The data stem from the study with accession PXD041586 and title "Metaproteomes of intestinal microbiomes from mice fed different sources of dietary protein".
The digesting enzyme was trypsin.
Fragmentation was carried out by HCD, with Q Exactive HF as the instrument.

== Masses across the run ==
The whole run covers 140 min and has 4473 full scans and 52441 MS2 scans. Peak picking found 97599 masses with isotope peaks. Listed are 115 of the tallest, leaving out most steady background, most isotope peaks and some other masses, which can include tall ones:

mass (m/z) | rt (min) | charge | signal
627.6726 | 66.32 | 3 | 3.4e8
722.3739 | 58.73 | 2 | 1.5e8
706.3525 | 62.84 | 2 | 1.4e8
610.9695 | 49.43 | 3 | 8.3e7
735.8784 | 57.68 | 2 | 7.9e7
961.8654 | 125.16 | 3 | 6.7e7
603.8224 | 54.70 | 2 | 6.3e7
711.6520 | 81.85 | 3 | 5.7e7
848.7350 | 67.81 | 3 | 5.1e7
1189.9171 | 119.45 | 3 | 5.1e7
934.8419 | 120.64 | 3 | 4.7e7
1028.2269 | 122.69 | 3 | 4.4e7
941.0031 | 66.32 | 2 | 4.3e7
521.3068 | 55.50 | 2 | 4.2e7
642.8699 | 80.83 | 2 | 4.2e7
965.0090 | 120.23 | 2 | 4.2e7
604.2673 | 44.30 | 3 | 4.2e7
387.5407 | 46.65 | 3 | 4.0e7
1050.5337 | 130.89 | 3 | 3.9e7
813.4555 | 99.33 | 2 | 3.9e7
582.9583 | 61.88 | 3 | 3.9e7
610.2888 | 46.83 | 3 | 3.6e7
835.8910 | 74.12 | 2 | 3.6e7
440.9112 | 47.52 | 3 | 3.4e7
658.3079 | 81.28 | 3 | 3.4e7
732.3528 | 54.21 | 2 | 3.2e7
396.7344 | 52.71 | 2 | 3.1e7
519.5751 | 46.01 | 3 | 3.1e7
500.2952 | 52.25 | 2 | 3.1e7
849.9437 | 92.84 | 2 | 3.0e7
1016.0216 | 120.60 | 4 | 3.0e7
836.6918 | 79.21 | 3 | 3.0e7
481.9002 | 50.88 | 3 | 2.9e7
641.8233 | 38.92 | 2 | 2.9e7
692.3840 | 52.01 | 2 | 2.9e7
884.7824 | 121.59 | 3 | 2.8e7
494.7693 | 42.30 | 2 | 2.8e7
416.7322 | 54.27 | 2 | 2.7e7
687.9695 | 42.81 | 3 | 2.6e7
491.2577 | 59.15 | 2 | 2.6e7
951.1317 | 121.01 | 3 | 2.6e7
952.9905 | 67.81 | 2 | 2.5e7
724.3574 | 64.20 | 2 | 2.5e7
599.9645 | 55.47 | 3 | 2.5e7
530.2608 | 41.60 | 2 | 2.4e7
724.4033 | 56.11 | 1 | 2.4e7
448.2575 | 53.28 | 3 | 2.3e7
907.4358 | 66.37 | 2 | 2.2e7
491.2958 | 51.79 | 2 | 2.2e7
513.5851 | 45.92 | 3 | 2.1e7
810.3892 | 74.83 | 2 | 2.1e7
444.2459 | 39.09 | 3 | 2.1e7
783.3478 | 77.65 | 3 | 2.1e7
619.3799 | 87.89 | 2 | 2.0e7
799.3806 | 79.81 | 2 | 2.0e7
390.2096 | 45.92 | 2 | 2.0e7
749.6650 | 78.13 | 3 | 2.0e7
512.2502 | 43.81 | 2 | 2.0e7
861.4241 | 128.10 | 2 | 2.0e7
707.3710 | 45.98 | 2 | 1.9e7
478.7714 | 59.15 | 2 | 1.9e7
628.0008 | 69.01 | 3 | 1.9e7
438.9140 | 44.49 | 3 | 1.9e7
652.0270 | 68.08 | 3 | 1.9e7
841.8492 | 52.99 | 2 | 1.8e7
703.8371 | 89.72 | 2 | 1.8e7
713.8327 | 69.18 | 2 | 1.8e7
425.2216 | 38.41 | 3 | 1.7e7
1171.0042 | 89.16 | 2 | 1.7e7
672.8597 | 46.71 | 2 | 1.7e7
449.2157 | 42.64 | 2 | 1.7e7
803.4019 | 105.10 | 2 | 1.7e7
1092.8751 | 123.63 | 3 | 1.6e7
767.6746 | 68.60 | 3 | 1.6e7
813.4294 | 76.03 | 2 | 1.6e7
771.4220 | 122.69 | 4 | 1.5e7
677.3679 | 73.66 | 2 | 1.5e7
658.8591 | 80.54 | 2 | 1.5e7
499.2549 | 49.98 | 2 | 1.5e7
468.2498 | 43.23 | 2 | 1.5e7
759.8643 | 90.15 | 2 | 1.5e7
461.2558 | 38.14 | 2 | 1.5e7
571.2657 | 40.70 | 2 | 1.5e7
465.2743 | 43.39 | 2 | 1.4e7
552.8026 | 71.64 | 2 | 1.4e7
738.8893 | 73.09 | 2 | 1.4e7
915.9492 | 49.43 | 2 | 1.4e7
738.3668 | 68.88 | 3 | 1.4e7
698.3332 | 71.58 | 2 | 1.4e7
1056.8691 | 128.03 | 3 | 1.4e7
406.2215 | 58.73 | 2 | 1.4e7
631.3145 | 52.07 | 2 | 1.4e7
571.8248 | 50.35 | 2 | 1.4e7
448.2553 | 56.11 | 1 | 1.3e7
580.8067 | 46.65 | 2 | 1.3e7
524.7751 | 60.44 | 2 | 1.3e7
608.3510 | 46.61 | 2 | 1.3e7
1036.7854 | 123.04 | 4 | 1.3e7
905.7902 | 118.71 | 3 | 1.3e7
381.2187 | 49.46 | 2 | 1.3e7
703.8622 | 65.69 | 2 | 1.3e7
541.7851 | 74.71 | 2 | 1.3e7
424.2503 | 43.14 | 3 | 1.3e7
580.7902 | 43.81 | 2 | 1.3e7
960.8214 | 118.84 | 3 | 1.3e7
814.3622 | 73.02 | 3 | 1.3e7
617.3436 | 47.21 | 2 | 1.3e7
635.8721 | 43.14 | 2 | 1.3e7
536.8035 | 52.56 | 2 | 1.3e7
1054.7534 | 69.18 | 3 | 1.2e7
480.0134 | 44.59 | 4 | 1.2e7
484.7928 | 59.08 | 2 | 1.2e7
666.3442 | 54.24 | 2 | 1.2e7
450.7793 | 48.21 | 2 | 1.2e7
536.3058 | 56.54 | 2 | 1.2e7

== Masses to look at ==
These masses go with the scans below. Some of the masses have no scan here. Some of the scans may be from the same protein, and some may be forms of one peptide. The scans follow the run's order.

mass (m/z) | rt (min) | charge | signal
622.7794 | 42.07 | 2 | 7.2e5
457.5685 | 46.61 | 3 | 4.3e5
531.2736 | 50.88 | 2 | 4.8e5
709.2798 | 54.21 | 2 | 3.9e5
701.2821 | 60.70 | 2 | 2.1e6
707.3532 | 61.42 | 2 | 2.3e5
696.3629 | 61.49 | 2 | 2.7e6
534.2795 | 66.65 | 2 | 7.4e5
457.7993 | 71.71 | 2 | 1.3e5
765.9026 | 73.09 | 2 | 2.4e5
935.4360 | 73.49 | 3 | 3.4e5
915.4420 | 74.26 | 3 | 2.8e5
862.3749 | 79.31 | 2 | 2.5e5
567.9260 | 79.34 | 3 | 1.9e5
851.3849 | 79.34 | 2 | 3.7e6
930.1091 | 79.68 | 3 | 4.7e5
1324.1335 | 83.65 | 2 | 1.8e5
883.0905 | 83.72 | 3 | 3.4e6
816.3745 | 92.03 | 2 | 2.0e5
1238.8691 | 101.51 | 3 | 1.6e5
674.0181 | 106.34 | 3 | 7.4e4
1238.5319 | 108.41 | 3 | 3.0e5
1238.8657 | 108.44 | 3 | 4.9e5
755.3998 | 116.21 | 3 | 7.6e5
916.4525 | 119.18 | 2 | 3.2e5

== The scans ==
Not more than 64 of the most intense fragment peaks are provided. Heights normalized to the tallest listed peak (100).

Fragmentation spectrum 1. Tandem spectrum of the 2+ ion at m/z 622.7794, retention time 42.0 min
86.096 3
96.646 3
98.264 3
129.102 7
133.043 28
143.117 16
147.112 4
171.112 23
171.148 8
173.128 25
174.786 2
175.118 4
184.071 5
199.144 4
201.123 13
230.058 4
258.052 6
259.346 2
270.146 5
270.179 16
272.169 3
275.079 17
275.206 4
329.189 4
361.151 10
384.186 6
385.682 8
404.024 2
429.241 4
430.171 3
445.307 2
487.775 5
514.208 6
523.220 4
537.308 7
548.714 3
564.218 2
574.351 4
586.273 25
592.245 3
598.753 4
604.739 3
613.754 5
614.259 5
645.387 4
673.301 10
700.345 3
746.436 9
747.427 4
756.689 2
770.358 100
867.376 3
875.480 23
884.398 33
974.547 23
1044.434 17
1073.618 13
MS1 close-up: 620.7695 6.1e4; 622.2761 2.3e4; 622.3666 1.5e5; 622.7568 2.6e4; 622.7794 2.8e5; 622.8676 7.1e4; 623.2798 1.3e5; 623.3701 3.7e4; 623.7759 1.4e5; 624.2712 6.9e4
Labelled peaks:
175.12,y1
272.17,y2
329.19,y3
586.27,y5
673.30,y6
770.36,y7
385.68,y7^2
884.40,y8
1044.43,y9
201.12,b2
361.15,b3
867.38,y8-NH3
514.21,y9-NH3^2
173.13,a2
614.26,precursor-NH3^2
275.08,internal-C(+57.02)N
86.10,L/I immonium
133.04,C(cam) immonium
Top hit: SLC(+57.02)NPSPC(+57.02)GPR
Certainty: confident

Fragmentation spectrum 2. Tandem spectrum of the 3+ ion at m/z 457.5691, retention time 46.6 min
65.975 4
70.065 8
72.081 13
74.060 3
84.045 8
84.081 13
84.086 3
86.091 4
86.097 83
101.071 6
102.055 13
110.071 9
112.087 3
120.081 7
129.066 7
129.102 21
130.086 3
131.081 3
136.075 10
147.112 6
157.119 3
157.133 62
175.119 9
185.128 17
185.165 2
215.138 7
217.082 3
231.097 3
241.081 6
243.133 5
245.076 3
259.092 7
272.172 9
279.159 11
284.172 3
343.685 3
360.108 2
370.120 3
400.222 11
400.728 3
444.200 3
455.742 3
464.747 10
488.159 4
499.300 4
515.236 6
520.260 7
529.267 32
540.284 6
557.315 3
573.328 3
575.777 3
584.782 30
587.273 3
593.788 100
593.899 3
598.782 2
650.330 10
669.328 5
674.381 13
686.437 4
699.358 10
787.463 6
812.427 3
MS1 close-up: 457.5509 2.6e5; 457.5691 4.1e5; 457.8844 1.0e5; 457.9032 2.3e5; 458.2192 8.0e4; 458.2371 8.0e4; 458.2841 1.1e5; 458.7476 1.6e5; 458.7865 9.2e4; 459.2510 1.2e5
Labelled peaks:
175.12,y1
272.17,y2
557.32,y4
279.16,y4^2
343.69,y5^2
400.22,y6^2
464.75,y7^2
529.27,y8^2
593.79,y9^2
650.33,y10^2
185.13,b2
540.28,y4-NH3
669.33,y5-NH3
455.74,y7-H2O^2
520.26,y8-H2O^2
584.78,y9-H2O^2
157.13,a2
215.14,internal-LE-CO
231.10,internal-EE-CO
241.08,internal-EE-H2O
243.13,internal-LE
259.09,internal-EE
70.07,P immonium
84.05,E-H2O immonium
86.10,L/I immonium
102.06,E immonium
112.09,R-NH3 immonium
Top hit: ALEEELEERPR
Certainty: confident

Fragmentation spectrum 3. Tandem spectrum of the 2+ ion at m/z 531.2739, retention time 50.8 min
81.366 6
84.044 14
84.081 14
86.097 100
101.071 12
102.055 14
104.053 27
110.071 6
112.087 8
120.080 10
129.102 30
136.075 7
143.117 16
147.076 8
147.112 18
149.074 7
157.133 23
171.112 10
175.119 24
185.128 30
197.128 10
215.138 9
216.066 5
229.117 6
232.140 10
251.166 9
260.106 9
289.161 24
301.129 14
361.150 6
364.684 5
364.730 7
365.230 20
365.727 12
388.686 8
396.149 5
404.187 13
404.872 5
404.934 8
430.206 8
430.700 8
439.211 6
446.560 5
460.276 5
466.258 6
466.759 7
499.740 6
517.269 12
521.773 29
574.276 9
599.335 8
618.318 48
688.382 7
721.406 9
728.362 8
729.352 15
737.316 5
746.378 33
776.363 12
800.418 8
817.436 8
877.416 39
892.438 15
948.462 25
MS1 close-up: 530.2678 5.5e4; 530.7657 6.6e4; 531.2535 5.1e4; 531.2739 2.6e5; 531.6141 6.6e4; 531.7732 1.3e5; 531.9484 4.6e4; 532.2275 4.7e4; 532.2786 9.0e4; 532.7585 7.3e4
Labelled peaks:
175.12,y1
232.14,y2
289.16,y3
404.19,y4
517.27,y5
618.32,y6
746.38,y7
877.42,y8
439.21,y8^2
948.46,y9
185.13,b2
728.36,y7-H2O
729.35,y7-NH3
364.68,y7-H2O^2
430.21,y8-H2O^2
430.70,y8-NH3^2
157.13,a2
197.13,internal-TL-H2O
215.14,internal-TL
229.12,internal-LD
260.11,internal-MQ
361.15,internal-MQT
84.04,Q-NH3 immonium
86.10,L/I immonium
101.07,Q immonium
104.05,M immonium
112.09,R-NH3 immonium
Top hit: IAMQTLDGGR
Certainty: confident

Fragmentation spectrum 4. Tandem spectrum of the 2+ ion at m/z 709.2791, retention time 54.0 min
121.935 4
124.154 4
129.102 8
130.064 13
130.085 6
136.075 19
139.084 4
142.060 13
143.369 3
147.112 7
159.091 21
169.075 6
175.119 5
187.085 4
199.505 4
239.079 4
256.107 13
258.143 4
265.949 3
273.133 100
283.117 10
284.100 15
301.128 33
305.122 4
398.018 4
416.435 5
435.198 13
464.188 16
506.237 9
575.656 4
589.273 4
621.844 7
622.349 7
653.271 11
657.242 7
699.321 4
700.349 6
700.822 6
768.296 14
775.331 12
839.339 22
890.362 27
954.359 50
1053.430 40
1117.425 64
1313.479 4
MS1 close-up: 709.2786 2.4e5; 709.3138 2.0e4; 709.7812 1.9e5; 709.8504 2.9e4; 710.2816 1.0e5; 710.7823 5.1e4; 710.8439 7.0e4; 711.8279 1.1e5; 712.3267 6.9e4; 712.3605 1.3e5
Labelled peaks:
147.11,y1
435.20,y3
506.24,y4
653.27,y5
768.30,y6
839.34,y7
954.36,y8
1117.43,y9
301.13,b2
464.19,b3
129.10,y1-H2O
130.09,y1-NH3
258.14,y2-NH3
589.27,y5-CH4SO
775.33,y7-CH4SO
890.36,y8-CH4SO
1053.43,y9-CH4SO
283.12,b2-H2O
284.10,b2-NH3
273.13,a2
136.08,Y immonium
159.09,W immonium
Top hit: NWYDADM(+15.99)AC(+57.02)QK
Certainty: confident

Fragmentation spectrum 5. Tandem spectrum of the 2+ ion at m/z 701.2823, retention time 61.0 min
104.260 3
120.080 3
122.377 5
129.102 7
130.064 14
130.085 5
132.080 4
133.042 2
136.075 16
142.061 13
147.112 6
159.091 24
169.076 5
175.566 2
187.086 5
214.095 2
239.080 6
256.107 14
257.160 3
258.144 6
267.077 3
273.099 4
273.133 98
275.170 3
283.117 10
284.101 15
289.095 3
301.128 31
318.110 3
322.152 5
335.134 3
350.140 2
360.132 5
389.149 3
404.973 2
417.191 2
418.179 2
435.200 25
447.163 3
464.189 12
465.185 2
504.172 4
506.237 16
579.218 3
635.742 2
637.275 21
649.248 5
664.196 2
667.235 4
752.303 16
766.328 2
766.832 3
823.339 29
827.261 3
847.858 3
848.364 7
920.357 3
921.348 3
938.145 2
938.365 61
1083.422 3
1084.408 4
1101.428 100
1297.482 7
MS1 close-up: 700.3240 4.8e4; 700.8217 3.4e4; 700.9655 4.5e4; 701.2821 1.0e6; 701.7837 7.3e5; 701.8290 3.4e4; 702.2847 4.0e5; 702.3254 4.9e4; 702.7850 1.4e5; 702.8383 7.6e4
Relative to scan 4, the neutral mass is about 15.99 Da lighter. Recurring here: that scan's b2, b3, y1, y3 and y4. Moved by the same mass: scan 4's y5 to 637.28, y6 to 752.30, y7 to 823.34, y8 to 938.37, y9 to 1101.43.
Labelled peaks:
147.11,y1
275.17,y2
435.20,y3
506.24,y4
637.28,y5
752.30,y6
823.34,y7
938.37,y8
1101.43,y9
301.13,b2
464.19,b3
579.22,b4
129.10,y1-H2O
130.09,y1-NH3
257.16,y2-H2O
258.14,y2-NH3
417.19,y3-H2O
920.36,y8-H2O
921.35,y8-NH3
1083.42,y9-H2O
1084.41,y9-NH3
635.74,y10-NH3^2
283.12,b2-H2O
284.10,b2-NH3
447.16,b3-NH3
273.13,a2
289.10,internal-C(+57.02)Q
318.11,internal-ADM
360.13,internal-AC(+57.02)Q
389.15,internal-ADMA
133.04,C(cam) immonium
136.08,Y immonium
159.09,W immonium
Top hit: NWYDADMAC(+57.02)QK
Certainty: confident

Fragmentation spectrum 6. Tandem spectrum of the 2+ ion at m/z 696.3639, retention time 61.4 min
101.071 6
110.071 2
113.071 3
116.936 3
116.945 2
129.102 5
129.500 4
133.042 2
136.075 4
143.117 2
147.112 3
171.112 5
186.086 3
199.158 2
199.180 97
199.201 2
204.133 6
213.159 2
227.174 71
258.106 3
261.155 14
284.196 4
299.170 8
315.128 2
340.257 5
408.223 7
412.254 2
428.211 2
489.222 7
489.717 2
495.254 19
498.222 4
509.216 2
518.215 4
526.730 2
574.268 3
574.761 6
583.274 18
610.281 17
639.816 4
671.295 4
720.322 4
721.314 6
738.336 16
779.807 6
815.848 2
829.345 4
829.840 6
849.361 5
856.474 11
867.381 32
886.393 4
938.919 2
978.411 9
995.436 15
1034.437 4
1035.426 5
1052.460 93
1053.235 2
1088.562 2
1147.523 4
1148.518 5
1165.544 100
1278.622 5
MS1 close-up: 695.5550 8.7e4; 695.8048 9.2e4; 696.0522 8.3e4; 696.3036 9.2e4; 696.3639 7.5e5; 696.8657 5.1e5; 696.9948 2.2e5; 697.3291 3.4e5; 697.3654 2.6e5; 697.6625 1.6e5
Labelled peaks:
147.11,y1
204.13,y2
261.16,y3
408.22,y4
495.25,y5
610.28,y6
738.34,y7
867.38,y8
995.44,y9
498.22,y9^2
1052.46,y10
526.73,y10^2
1165.54,y11
583.27,y11^2
1278.62,y12
639.82,y12^2
227.17,b2
340.26,b3
129.10,y1-H2O
720.32,y7-H2O
721.31,y7-NH3
849.36,y8-H2O
978.41,y9-NH3
489.22,y9-H2O^2
1035.43,y10-NH3
518.22,y10-NH3^2
1147.52,y11-H2O
1148.52,y11-NH3
574.27,y11-H2O^2
574.76,y11-NH3^2
199.18,a2
143.12,internal-LG-CO
171.11,internal-LG
186.09,internal-GQ
258.11,internal-QE
284.20,internal-ILG
299.17,internal-LGQ
315.13,internal-GQE
412.25,internal-ILGQ
428.21,internal-LGQE
101.07,Q immonium
Top hit: IILGQEQDSFGGK
Certainty: confident

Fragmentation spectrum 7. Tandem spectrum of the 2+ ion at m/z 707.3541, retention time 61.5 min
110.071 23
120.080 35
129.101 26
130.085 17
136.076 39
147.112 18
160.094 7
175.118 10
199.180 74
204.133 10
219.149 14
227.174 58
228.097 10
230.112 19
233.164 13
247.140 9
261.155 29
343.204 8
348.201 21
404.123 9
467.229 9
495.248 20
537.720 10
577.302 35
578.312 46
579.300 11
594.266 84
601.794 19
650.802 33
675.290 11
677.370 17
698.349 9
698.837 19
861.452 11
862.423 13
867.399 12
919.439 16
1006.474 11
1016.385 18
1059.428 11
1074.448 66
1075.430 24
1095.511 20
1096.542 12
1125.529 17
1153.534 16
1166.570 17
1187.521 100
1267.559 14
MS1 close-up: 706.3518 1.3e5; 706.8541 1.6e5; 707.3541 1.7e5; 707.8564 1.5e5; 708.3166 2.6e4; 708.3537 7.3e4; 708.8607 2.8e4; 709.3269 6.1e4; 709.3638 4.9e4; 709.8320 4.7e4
Compared with scan 6, the neutral mass is about 21.98 Da heavier. The peaks in common include that scan's b2, y1, y2, y3 and y5. Shifted by that mass, divided by the ion's charge: scan 6's y10 to 1074.45, y10^2 to 537.72, y11 to 1187.52, y11^2 to 594.27, y12^2 to 650.80.
Labelled peaks:
147.11,y1
204.13,y2
261.16,y3
495.25,y5
1074.45,y10
537.72,y10^2
1187.52,y11
594.27,y11^2
650.80,y12^2
227.17,b2
919.44,b8
1006.47,b9
1153.53,b10
1267.56,b12
129.10,y1-H2O
130.09,y1-NH3
199.18,a2
698.35,precursor-H2O^2
698.84,precursor-NH3^2
120.08,F immonium
Top hit: IILGQEQDSFGGK, carrying a sodium ion in place of a proton (+21.982 Da) at an undetermined site
Certainty: fairly confident

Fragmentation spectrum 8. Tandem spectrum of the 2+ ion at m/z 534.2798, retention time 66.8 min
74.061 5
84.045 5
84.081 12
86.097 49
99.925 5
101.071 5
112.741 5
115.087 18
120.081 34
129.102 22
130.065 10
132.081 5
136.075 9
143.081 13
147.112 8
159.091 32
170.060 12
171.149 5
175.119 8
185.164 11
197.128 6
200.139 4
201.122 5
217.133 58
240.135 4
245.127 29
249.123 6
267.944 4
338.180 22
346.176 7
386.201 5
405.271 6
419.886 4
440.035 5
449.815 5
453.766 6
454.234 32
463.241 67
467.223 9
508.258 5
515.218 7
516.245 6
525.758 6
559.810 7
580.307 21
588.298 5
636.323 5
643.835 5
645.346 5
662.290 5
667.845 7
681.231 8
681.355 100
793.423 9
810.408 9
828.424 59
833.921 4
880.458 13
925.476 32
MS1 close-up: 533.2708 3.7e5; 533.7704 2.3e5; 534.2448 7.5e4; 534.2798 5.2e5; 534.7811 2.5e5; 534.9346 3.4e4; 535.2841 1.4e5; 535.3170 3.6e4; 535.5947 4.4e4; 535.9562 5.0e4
Labelled peaks:
175.12,y1
338.18,y2
467.22,y3
580.31,y4
681.36,y5
828.42,y6
925.48,y7
463.24,y7^2
143.08,b2
240.14,b3
810.41,y6-H2O
454.23,y7-H2O^2
115.09,a2
217.13,internal-PF-CO
245.13,internal-PF
249.12,internal-FT
346.18,internal-PFT
588.30,internal-PFTLE
74.06,T immonium
84.05,E-H2O immonium
86.10,L/I immonium
120.08,F immonium
136.08,Y immonium
Top hit: AAPFTLEYR
Certainty: confident

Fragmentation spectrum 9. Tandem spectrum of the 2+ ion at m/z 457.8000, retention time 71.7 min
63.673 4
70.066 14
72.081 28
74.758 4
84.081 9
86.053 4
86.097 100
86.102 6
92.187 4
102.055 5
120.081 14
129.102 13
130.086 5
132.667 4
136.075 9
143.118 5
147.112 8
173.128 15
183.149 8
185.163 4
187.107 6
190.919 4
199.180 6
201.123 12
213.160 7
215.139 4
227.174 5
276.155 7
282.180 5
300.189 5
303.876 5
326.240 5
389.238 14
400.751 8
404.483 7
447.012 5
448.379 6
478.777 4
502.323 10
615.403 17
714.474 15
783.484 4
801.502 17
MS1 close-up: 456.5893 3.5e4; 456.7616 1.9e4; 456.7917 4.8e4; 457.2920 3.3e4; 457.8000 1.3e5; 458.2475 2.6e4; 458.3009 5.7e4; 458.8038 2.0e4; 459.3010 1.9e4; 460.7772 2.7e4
Labelled peaks:
147.11,y1
276.16,y2
389.24,y3
502.32,y4
615.40,y5
714.47,y6
801.50,y7
201.12,b2
300.19,b3
129.10,y1-H2O
130.09,y1-NH3
783.48,y7-H2O
282.18,b3-H2O
173.13,a2
185.16,internal-VL-CO
187.11,internal-SV
199.18,internal-LL-CO
213.16,internal-VL
227.17,internal-LL
326.24,internal-VLL
72.08,V immonium
84.08,K-NH3 immonium
86.10,L/I immonium
102.06,E immonium
Top hit: ISVLLLEK
Certainty: tentative
Alternative assignments: LSVLLLEK - tentative

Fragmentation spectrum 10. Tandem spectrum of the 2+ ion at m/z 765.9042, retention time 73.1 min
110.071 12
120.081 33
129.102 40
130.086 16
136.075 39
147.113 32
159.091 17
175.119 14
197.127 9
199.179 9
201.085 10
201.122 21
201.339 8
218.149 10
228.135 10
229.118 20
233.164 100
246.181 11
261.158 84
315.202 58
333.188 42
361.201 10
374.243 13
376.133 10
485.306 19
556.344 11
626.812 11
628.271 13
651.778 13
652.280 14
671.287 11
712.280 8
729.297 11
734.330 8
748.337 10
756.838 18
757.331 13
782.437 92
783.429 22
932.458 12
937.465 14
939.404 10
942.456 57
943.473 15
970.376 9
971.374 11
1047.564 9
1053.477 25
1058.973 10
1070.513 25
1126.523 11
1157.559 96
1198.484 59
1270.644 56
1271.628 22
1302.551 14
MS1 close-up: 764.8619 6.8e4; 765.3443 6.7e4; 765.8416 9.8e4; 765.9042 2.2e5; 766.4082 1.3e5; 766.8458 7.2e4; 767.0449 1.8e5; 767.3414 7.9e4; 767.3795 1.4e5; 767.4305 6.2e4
Labelled peaks:
147.11,y1
218.15,y2
315.20,y3
485.31,y5
556.34,y6
782.44,y8
1157.56,y11
1270.64,y12
261.16,b2
374.24,b3
129.10,y1-H2O
130.09,y1-NH3
201.12,y2-NH3
233.16,a2
201.09,internal-EA
120.08,F immonium
Top hit: FILSQC(+57.02)PEAGLPAK
Certainty: confident

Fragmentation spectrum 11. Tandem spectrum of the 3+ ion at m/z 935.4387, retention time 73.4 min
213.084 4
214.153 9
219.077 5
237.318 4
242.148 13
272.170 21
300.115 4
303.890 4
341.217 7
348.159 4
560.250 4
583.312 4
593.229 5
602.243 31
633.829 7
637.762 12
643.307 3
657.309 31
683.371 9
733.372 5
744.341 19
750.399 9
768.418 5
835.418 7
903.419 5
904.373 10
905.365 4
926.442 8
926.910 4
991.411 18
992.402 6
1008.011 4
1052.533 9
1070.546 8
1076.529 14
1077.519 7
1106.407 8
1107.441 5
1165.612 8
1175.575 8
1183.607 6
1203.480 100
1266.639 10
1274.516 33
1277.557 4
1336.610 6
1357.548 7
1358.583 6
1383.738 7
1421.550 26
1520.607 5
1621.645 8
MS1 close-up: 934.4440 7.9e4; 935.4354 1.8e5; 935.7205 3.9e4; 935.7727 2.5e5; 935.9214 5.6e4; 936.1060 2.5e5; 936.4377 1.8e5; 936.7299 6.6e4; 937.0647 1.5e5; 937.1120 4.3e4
Labelled peaks:
272.17,y2
657.31,y5
744.34,y6
904.37,y7
1203.48,y10
602.24,y10^2
1274.52,y11
637.76,y11^2
1421.55,y12
1520.61,y13
242.15,b2
341.22,b3
768.42,b8
1070.55,b12
1383.74,b15
1357.55,y12-CH4SO
1052.53,b12-H2O
1165.61,b13-H2O
214.15,a2
213.08,internal-PD
219.08,internal-M(+15.99)A
300.12,internal-PDS
348.16,internal-TVM(+15.99)
Top hit: QIVSGPSVTGGSITVM(+15.99)APDSC(+57.02)SPC(+57.02)QPR
Certainty: confident

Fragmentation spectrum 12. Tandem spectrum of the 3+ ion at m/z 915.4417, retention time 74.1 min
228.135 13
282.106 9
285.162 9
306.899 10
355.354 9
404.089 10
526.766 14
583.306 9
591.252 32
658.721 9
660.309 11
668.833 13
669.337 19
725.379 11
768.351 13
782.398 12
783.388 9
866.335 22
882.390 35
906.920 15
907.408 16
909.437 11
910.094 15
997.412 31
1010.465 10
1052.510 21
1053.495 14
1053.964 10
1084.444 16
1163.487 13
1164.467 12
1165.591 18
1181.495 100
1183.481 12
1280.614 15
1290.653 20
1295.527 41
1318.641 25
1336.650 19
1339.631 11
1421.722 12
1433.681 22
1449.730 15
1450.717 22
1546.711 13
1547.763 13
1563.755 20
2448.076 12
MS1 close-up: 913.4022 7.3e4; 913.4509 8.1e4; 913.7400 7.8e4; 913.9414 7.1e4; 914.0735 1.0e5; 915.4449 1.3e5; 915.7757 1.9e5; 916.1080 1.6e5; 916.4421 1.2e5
Labelled peaks:
768.35,y6
882.39,y8
997.41,y9
1084.44,y10
1181.50,y11
591.25,y11^2
1295.53,y12
285.16,b2
1052.51,b9
526.77,b9^2
1165.59,b10
583.31,b10^2
1336.65,b12
668.83,b12^2
1449.73,b13
725.38,b13^2
782.40,b14^2
1163.49,y11-H2O
1164.47,y11-NH3
1318.64,b12-H2O
660.31,b12-NH3^2
909.44,precursor-H2O^3
669.34,b12^2 13C
Top hit: QRPGQGLEWIGNINPSN(+0.98)GGTNYNEK
Certainty: fairly confident

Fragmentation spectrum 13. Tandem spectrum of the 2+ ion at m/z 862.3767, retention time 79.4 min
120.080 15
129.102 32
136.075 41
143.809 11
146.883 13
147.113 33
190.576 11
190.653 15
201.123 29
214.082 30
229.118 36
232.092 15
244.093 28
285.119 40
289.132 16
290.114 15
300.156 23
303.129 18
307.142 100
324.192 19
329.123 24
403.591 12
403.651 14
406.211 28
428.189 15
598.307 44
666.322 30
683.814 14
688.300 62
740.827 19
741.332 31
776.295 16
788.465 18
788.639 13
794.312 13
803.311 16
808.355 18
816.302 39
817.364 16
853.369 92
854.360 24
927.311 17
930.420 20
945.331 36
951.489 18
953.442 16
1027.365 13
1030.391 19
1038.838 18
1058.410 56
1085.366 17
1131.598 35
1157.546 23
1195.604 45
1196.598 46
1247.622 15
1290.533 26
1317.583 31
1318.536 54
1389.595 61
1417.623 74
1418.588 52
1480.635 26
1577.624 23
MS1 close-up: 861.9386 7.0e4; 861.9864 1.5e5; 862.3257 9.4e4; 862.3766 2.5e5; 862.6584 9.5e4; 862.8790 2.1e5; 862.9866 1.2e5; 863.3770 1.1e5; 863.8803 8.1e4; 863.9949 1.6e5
Labelled peaks:
147.11,y1
307.14,y2
406.21,y3
666.32,y5
930.42,y7
1157.55,y9
1317.58,y10
1480.64,y11
740.83,y11^2
244.09,b2
794.31,b6
945.33,b7
1058.41,b8
1318.54,b10
1417.62,b11
1577.62,b12
129.10,y1-H2O
289.13,y2-H2O
290.11,y2-NH3
776.30,b6-H2O
927.31,b7-H2O
1290.53,a10
1389.60,a11
853.37,precursor-H2O^2
136.08,Y immonium
741.33,y11^2 13C
Top hit: ENYC(+57.02)NLELPYVC(+57.02)K, carrying a sodium ion in place of a proton (+21.982 Da) at an undetermined site
Certainty: fairly confident

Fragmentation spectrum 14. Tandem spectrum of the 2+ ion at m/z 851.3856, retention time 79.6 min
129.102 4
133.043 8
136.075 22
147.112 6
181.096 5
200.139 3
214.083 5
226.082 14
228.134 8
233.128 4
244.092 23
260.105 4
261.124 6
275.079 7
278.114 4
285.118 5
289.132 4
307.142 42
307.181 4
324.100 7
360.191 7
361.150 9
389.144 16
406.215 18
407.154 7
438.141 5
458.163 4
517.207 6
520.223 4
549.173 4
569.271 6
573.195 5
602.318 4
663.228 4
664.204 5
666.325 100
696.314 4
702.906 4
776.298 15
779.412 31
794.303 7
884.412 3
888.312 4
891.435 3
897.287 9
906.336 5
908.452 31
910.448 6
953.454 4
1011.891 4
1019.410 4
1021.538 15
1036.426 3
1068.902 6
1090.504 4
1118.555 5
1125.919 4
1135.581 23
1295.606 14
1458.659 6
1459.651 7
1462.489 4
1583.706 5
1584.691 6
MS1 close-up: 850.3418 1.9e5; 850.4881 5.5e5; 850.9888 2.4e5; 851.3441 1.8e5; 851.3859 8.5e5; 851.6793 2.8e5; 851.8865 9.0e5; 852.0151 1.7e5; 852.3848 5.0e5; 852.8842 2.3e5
Against scan 13, this peptide measures about 21.98 Da lighter. The peaks in common include that scan's b2, b6, y1, y2, y3 and y5. Shifted by that mass: scan 13's b8 to 1036.43, y7 to 908.45, y9 to 1135.58, y10 to 1295.61, y11 to 1458.66.
Labelled peaks:
147.11,y1
307.14,y2
406.22,y3
569.27,y4
666.33,y5
779.41,y6
908.45,y7
1021.54,y8
1135.58,y9
1295.61,y10
1458.66,y11
244.09,b2
407.15,b3
794.30,b6
1036.43,b8
129.10,y1-H2O
289.13,y2-H2O
891.44,y7-NH3
1118.56,y9-NH3
226.08,b2-H2O
389.14,b3-H2O
549.17,b4-H2O
663.23,b5-H2O
664.20,b5-NH3
776.30,b6-H2O
906.34,b7-NH3
1019.41,b8-NH3
200.14,internal-NL-CO
228.13,internal-NL
233.13,internal-PY-CO
260.11,internal-VC(+57.02)
261.12,internal-PY
275.08,internal-C(+57.02)N
278.11,internal-NY
324.10,internal-YC(+57.02)
360.19,internal-PYV
438.14,internal-NYC(+57.02)
517.21,internal-C(+57.02)NLE
520.22,internal-PYVC(+57.02)
133.04,C(cam) immonium
136.08,Y immonium
1459.65,y11 13C
Top hit: ENYC(+57.02)NLELPYVC(+57.02)K
Certainty: confident

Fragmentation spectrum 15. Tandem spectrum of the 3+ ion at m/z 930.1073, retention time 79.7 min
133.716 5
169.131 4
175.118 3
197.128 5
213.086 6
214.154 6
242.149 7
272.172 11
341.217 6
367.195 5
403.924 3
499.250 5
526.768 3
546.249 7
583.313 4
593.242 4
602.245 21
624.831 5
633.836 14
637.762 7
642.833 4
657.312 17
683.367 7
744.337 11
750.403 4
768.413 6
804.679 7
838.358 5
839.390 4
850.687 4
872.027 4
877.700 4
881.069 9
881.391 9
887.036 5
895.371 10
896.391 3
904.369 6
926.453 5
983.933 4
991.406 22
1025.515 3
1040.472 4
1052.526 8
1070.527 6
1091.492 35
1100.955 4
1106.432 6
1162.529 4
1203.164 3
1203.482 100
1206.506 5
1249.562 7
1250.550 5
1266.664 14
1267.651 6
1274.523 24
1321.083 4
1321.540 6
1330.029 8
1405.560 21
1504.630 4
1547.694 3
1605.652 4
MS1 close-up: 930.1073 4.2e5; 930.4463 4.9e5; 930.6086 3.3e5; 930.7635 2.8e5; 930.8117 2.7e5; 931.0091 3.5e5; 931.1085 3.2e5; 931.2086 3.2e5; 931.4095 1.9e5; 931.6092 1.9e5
Compared with scan 11, this peptide measures about 15.99 Da lighter. Recurring here: scan 11's y2, y5, y6, y7, y10, y10^2, y11 and y11^2. Moved by the same mass: scan 11's y12 to 1405.56, y13 to 1504.63.
Labelled peaks:
175.12,y1
272.17,y2
657.31,y5
744.34,y6
904.37,y7
991.41,y8
1106.43,y9
1203.48,y10
602.25,y10^2
1274.52,y11
637.76,y11^2
1405.56,y12
1504.63,y13
242.15,b2
341.22,b3
768.41,b8
593.24,y10-H2O^2
750.40,b8-H2O
1052.53,b12-H2O
1266.66,b14-H2O
1267.65,b14-NH3
214.15,a2
213.09,internal-PD
499.25,internal-PSVTGG
Top hit: QIVSGPSVTGGSITVMAPDSC(+57.02)SPC(+57.02)QPR
Certainty: confident

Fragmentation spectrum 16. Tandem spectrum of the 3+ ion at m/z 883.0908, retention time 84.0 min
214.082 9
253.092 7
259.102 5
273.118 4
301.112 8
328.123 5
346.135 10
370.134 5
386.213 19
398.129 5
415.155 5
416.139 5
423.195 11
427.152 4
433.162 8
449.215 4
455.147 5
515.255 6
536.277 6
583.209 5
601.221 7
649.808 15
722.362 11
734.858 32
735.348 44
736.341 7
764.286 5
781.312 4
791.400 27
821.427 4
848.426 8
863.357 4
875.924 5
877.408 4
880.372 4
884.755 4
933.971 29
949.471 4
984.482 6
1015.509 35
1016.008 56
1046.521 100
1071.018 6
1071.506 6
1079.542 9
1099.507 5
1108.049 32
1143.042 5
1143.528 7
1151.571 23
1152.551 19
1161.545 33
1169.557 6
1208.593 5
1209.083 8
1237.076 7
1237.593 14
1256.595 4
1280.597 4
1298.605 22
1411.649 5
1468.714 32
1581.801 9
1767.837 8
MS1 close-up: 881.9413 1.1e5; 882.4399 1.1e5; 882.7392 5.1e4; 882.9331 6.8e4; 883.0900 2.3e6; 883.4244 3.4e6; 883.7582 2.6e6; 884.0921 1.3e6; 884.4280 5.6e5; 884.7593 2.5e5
Labelled peaks:
386.21,y3
515.26,y4
735.35,y6
848.43,y7
949.47,y8
1046.52,y9
1161.55,y10
1298.61,y11
649.81,y11^2
1468.71,y13
734.86,y13^2
1581.80,y14
791.40,y14^2
933.97,y16^2
1015.51,y17^2
1079.54,y18^2
1108.05,y19^2
1151.57,y20^2
1208.59,y21^2
1280.60,y23^2
346.14,b4
433.16,b5
781.31,b8
880.37,b9
1237.08,b23^2
1143.53,y10-H2O
875.92,y15-NH3^2
1071.02,y18-NH3^2
1143.04,y20-NH3^2
214.08,b3-H2O
328.12,b4-H2O
415.16,b5-H2O
416.14,b5-NH3
601.22,b7-NH3
764.29,b8-NH3
863.36,b9-NH3
877.41,precursor-NH3^3
253.09,internal-HD
259.10,internal-SGN
273.12,internal-SGQ
423.20,internal-GLHD
449.22,internal-YVW
1016.01,y17^2 13C
Top hit: SSGNSGQYVWIGLHDPTLGYEPNR
Certainty: confident

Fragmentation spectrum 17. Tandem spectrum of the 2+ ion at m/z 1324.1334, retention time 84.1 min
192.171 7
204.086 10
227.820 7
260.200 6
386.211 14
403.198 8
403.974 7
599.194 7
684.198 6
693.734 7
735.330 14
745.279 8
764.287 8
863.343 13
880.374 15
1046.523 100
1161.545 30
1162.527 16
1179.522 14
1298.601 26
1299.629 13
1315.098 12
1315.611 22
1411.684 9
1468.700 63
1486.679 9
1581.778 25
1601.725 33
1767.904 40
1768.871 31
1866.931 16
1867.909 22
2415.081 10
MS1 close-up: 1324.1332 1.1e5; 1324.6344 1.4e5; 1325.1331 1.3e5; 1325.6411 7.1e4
The same neutral mass as scan 16, at another charge and at about the same time. The peaks in common include that scan's b9, y3, y9, y10, y11, y13 and y14.
Labelled peaks:
386.21,y3
735.33,y6
1046.52,y9
1161.55,y10
1298.60,y11
1411.68,y12
1468.70,y13
1581.78,y14
1866.93,y16
880.37,b9
1179.52,b11
1486.68,b14
1601.73,b15
764.29,b8-NH3
863.34,b9-NH3
1162.53,b11-NH3
1315.10,precursor-H2O^2
1315.61,precursor-NH3^2
Top hit: SSGNSGQYVWIGLHDPTLGYEPNR
Certainty: fairly confident

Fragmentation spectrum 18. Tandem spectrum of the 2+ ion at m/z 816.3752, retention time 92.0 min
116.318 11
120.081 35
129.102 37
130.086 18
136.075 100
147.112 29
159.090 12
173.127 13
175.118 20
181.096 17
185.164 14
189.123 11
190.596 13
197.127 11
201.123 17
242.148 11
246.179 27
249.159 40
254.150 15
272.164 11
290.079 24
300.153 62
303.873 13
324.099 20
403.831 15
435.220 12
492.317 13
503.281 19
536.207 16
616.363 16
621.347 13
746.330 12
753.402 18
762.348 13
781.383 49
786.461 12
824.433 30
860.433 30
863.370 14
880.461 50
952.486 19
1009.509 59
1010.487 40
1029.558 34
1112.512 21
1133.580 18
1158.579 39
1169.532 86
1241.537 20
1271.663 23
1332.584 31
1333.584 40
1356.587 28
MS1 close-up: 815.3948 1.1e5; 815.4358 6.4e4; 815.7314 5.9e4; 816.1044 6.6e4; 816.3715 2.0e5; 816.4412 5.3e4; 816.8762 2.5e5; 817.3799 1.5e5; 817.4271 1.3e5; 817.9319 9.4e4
Labelled peaks:
147.11,y1
246.18,y2
492.32,y4
621.35,y5
781.38,y6
880.46,y7
1009.51,y8
1169.53,y9
1332.58,y10
300.15,b3
129.10,y1-H2O
130.09,y1-NH3
272.16,a3
290.08,internal-C(+57.02)E
324.10,internal-YC(+57.02)
120.08,F immonium
136.08,Y immonium
1333.58,y10 13C
Top hit: ADIYC(+57.02)EVC(+57.02)EFVVK
Certainty: confident

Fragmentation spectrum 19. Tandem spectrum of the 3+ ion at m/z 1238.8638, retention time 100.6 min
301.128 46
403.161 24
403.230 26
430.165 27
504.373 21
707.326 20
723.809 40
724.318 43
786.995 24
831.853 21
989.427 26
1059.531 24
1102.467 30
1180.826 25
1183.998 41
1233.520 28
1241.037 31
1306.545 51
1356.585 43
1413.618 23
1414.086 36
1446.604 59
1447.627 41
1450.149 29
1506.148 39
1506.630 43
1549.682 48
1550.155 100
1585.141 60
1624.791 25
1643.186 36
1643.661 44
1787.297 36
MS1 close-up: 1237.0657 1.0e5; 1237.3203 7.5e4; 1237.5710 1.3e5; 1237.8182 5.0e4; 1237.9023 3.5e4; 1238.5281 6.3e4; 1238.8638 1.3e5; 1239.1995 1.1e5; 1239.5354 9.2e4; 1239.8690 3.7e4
Labelled peaks:
1447.63,y14
724.32,y14^2
831.85,y16^2
989.43,y18^2
1356.59,y24^2
1414.09,y25^2
1506.63,y27^2
1550.16,y28^2
1643.19,y29^2
301.13,b3
430.17,b4
1102.47,b10
1233.52,b11
403.16,internal-EWS
Top hit: GGWEWSNADVMNYINWETNPSSSSGN(+0.98)HC(+57.02)GTLSR
Certainty: leaning

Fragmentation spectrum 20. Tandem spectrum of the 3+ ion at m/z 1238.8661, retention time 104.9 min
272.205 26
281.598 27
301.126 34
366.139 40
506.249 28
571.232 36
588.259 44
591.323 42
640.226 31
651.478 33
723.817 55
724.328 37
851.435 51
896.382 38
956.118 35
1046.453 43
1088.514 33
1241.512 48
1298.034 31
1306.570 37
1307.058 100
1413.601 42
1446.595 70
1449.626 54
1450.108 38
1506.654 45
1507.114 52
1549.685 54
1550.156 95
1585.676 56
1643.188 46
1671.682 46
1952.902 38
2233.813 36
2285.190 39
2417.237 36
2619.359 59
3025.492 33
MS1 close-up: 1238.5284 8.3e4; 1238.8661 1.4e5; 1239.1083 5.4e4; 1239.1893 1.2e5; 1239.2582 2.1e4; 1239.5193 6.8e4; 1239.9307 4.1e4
Labelled peaks:
588.26,y11^2
723.82,y14^2
896.38,y17^2
1046.45,y19^2
1307.06,y23^2
1449.63,y26^2
1506.65,y27^2
1550.16,y28^2
1643.19,y29^2
301.13,b3
1298.03,y23-H2O^2
Top hit: GGWEWSNADVMNYINWETN(+0.98)PSSSSGNHC(+57.02)GTLSR
Certainty: leaning
Alternative assignments: GGWEWSNADVMNYIN(+0.98)WETNPSSSSGNHC(+57.02)GTLSR - doubtful

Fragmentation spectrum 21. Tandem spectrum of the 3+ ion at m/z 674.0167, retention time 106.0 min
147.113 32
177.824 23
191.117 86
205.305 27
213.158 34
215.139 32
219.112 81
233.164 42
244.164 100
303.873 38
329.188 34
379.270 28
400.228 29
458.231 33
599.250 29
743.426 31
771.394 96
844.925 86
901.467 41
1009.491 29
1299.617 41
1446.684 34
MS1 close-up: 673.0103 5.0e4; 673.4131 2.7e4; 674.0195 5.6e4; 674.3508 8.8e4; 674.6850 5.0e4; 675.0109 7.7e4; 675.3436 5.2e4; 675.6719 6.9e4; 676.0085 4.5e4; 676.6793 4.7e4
Labelled peaks:
147.11,y1
244.16,y2
771.39,y14^2
844.93,y15^2
901.47,y16^2
219.11,b2
191.12,a2
Top hit: AFIFPQESSTAYVSLIPK with a sodium ion in place of a proton (+21.982 Da); the site is not settled
Certainty: tentative

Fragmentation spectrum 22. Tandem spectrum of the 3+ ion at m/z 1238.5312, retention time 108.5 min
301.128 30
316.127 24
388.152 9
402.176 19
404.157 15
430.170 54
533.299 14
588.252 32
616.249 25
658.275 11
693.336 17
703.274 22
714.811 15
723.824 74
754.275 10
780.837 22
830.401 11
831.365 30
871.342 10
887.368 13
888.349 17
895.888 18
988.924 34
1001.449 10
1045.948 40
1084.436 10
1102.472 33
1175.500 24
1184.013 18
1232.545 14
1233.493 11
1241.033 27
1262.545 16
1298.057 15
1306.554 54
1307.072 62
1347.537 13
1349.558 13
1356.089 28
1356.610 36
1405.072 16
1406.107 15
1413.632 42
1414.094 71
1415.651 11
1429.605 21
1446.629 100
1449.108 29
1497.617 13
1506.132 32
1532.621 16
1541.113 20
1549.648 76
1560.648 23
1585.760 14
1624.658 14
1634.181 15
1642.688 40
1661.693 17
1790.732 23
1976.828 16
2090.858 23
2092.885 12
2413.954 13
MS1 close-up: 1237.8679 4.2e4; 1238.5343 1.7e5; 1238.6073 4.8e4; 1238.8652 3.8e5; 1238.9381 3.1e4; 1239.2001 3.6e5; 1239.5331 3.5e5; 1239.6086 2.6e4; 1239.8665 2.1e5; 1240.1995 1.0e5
Labelled peaks:
533.30,y5
693.34,y6
830.40,y7
1001.45,y9
1175.50,y11
588.25,y11^2
1262.55,y12
1349.56,y13
1446.63,y14
723.82,y14^2
1560.65,y15
780.84,y15^2
831.37,y16^2
1790.73,y17
895.89,y17^2
1976.83,y18
988.92,y18^2
2090.86,y19
1045.95,y19^2
1184.01,y21^2
1241.03,y22^2
1306.55,y23^2
1356.09,y24^2
1413.63,y25^2
1449.11,y26^2
1506.13,y27^2
1549.65,y28^2
1642.69,y29^2
301.13,b3
430.17,b4
616.25,b5
703.27,b6
888.35,b8
1102.47,b10
1233.49,b11
1347.54,b12
1429.61,y14-NH3
714.81,y14-H2O^2
887.37,y17-NH3^2
1298.06,y23-NH3^2
1405.07,y25-NH3^2
1497.62,y27-NH3^2
1634.18,y29-NH3^2
871.34,b8-NH3
1084.44,b10-H2O
1661.69,b30-NH3^2
402.18,a4
1232.55,precursor-H2O^3
316.13,internal-WE
Top hit: GGWEWSNADVMNYINWETNPSSSSGNHC(+57.02)GTLSR
Certainty: confident

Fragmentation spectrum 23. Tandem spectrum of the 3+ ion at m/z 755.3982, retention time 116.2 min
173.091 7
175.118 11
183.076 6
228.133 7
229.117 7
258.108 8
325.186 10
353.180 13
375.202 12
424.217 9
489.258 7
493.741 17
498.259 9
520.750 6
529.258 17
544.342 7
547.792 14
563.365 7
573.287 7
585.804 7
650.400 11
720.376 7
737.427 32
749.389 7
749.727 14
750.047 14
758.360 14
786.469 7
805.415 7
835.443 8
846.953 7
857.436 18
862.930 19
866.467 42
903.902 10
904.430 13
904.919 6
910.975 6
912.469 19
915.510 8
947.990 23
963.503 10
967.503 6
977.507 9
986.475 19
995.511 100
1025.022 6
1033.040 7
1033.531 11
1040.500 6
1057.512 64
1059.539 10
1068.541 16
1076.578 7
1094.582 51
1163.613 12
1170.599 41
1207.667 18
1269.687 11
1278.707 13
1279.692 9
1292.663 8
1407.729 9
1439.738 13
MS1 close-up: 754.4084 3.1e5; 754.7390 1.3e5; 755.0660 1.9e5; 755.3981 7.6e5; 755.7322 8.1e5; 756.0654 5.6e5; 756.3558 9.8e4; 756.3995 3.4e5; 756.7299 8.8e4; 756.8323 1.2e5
Labelled peaks:
175.12,y1
563.37,y4
650.40,y5
737.43,y6
866.47,y7
995.51,y8
498.26,y8^2
1094.58,y9
547.79,y9^2
1207.67,y10
1278.71,y11
1407.73,y12
910.98,y16^2
967.50,y17^2
1025.02,y18^2
1068.54,y19^2
573.29,b5
758.36,b7
857.44,b8
986.48,b9
493.74,b9^2
1057.51,b10
529.26,b10^2
1170.60,b11
585.80,b11^2
977.51,y8-H2O
489.26,y8-H2O^2
1076.58,y9-H2O
1059.54,y19-H2O^2
1040.50,b10-NH3
520.75,b10-NH3^2
749.39,precursor-H2O^3
749.73,precursor-NH3^3
229.12,internal-DL
Top hit: KSDLEANVEALVEESSFLKR
Certainty: confident

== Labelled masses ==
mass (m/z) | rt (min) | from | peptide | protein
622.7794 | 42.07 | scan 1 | SLC(+57.02)NPSPC(+57.02)GPR | Krt85 (or a close relative), a contaminant
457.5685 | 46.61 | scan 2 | ALEEELEERPR | Eps8l3
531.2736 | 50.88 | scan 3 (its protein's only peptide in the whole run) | IAMQTLDGGR | ACADS (rests on one peptide)
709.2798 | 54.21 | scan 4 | NWYDADM(+15.99)AC(+57.02)QK | Reg3g
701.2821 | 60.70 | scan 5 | NWYDADMAC(+57.02)QK | Reg3g
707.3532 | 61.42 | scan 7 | IILGQEQDSFGGK with a sodium ion in place of a proton (+21.982 Da); the site is not settled | Mptx2
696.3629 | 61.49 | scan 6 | IILGQEQDSFGGK | Mptx2
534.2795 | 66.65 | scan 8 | AAPFTLEYR | Ppa1
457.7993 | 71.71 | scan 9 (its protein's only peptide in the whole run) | ISVLLLEK (I or L uncertain) | Predicted gene 45861 (A0A1B0GRY3) (rests on one peptide)
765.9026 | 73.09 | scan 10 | FILSQC(+57.02)PEAGLPAK | Eps8l3
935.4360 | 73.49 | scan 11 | QIVSGPSVTGGSITVM(+15.99)APDSC(+57.02)SPC(+57.02)QPR | Krt85 (or a close relative), a contaminant
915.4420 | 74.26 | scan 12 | QRPGQGLEWIGNINPSN(+0.98)GGTNYNEK | a variant or close relative of Igh
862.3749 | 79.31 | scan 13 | ENYC(+57.02)NLELPYVC(+57.02)K with a sodium ion in place of a proton (+21.982 Da) (unlocalised) | Reg3g
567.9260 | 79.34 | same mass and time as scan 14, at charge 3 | ENYC(+57.02)NLELPYVC(+57.02)K | Reg3g
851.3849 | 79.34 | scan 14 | ENYC(+57.02)NLELPYVC(+57.02)K | Reg3g
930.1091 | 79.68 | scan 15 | QIVSGPSVTGGSITVMAPDSC(+57.02)SPC(+57.02)QPR | Krt85 (or a close relative), a contaminant
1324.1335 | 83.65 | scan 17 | SSGNSGQYVWIGLHDPTLGYEPNR | Reg3g
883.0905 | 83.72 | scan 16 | SSGNSGQYVWIGLHDPTLGYEPNR | Reg3g
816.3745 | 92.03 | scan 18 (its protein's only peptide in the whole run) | ADIYC(+57.02)EVC(+57.02)EFVVK | PSAP (rests on one peptide)
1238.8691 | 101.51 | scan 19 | GGWEWSNADVMNYINWETNPSSSSGN(+0.98)HC(+57.02)GTLSR (uncertain) | Reg3g, if the peptide is right
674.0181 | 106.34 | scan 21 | AFIFPQESSTAYVSLIPK with a sodium ion in place of a proton (+21.982 Da); the site is not settled (only a guess) | Mptx2, if the peptide is right
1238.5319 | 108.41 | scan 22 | GGWEWSNADVMNYINWETNPSSSSGNHC(+57.02)GTLSR | Reg3g
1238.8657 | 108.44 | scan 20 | GGWEWSNADVMNYINWETN(+0.98)PSSSSGNHC(+57.02)GTLSR (uncertain) | Reg3g, if the peptide is right
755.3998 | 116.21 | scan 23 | KSDLEANVEALVEESSFLKR | Krt85 (or a close relative), a contaminant
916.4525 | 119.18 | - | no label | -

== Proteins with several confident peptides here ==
- Scans 1, 11, 15 and 23: 3 peptides of Keratin, type II cuticular Hb5 (Krt85, Q9Z2T6, Mus musculus), a common contaminant. These scans cover residues 55-65, 239-258 and 466-492 of its 507 residues.
- Scans 2 and 10: 2 peptides of Epidermal growth factor receptor kinase substrate 8-like protein 3 (Eps8l3, Q91WL0, Mus musculus). These scans cover residues 146-156 and 332-345 of its 600 residues.
- Scans 4, 5, 13, 14, 16, 17 and 22: 4 peptides of Regenerating islet-derived protein 3-gamma (Reg3g, O09049, Mus musculus). These scans cover residues 60-70, 94-150 and 159-171 of its 174 residues. Scans 19 and 20 may belong here too.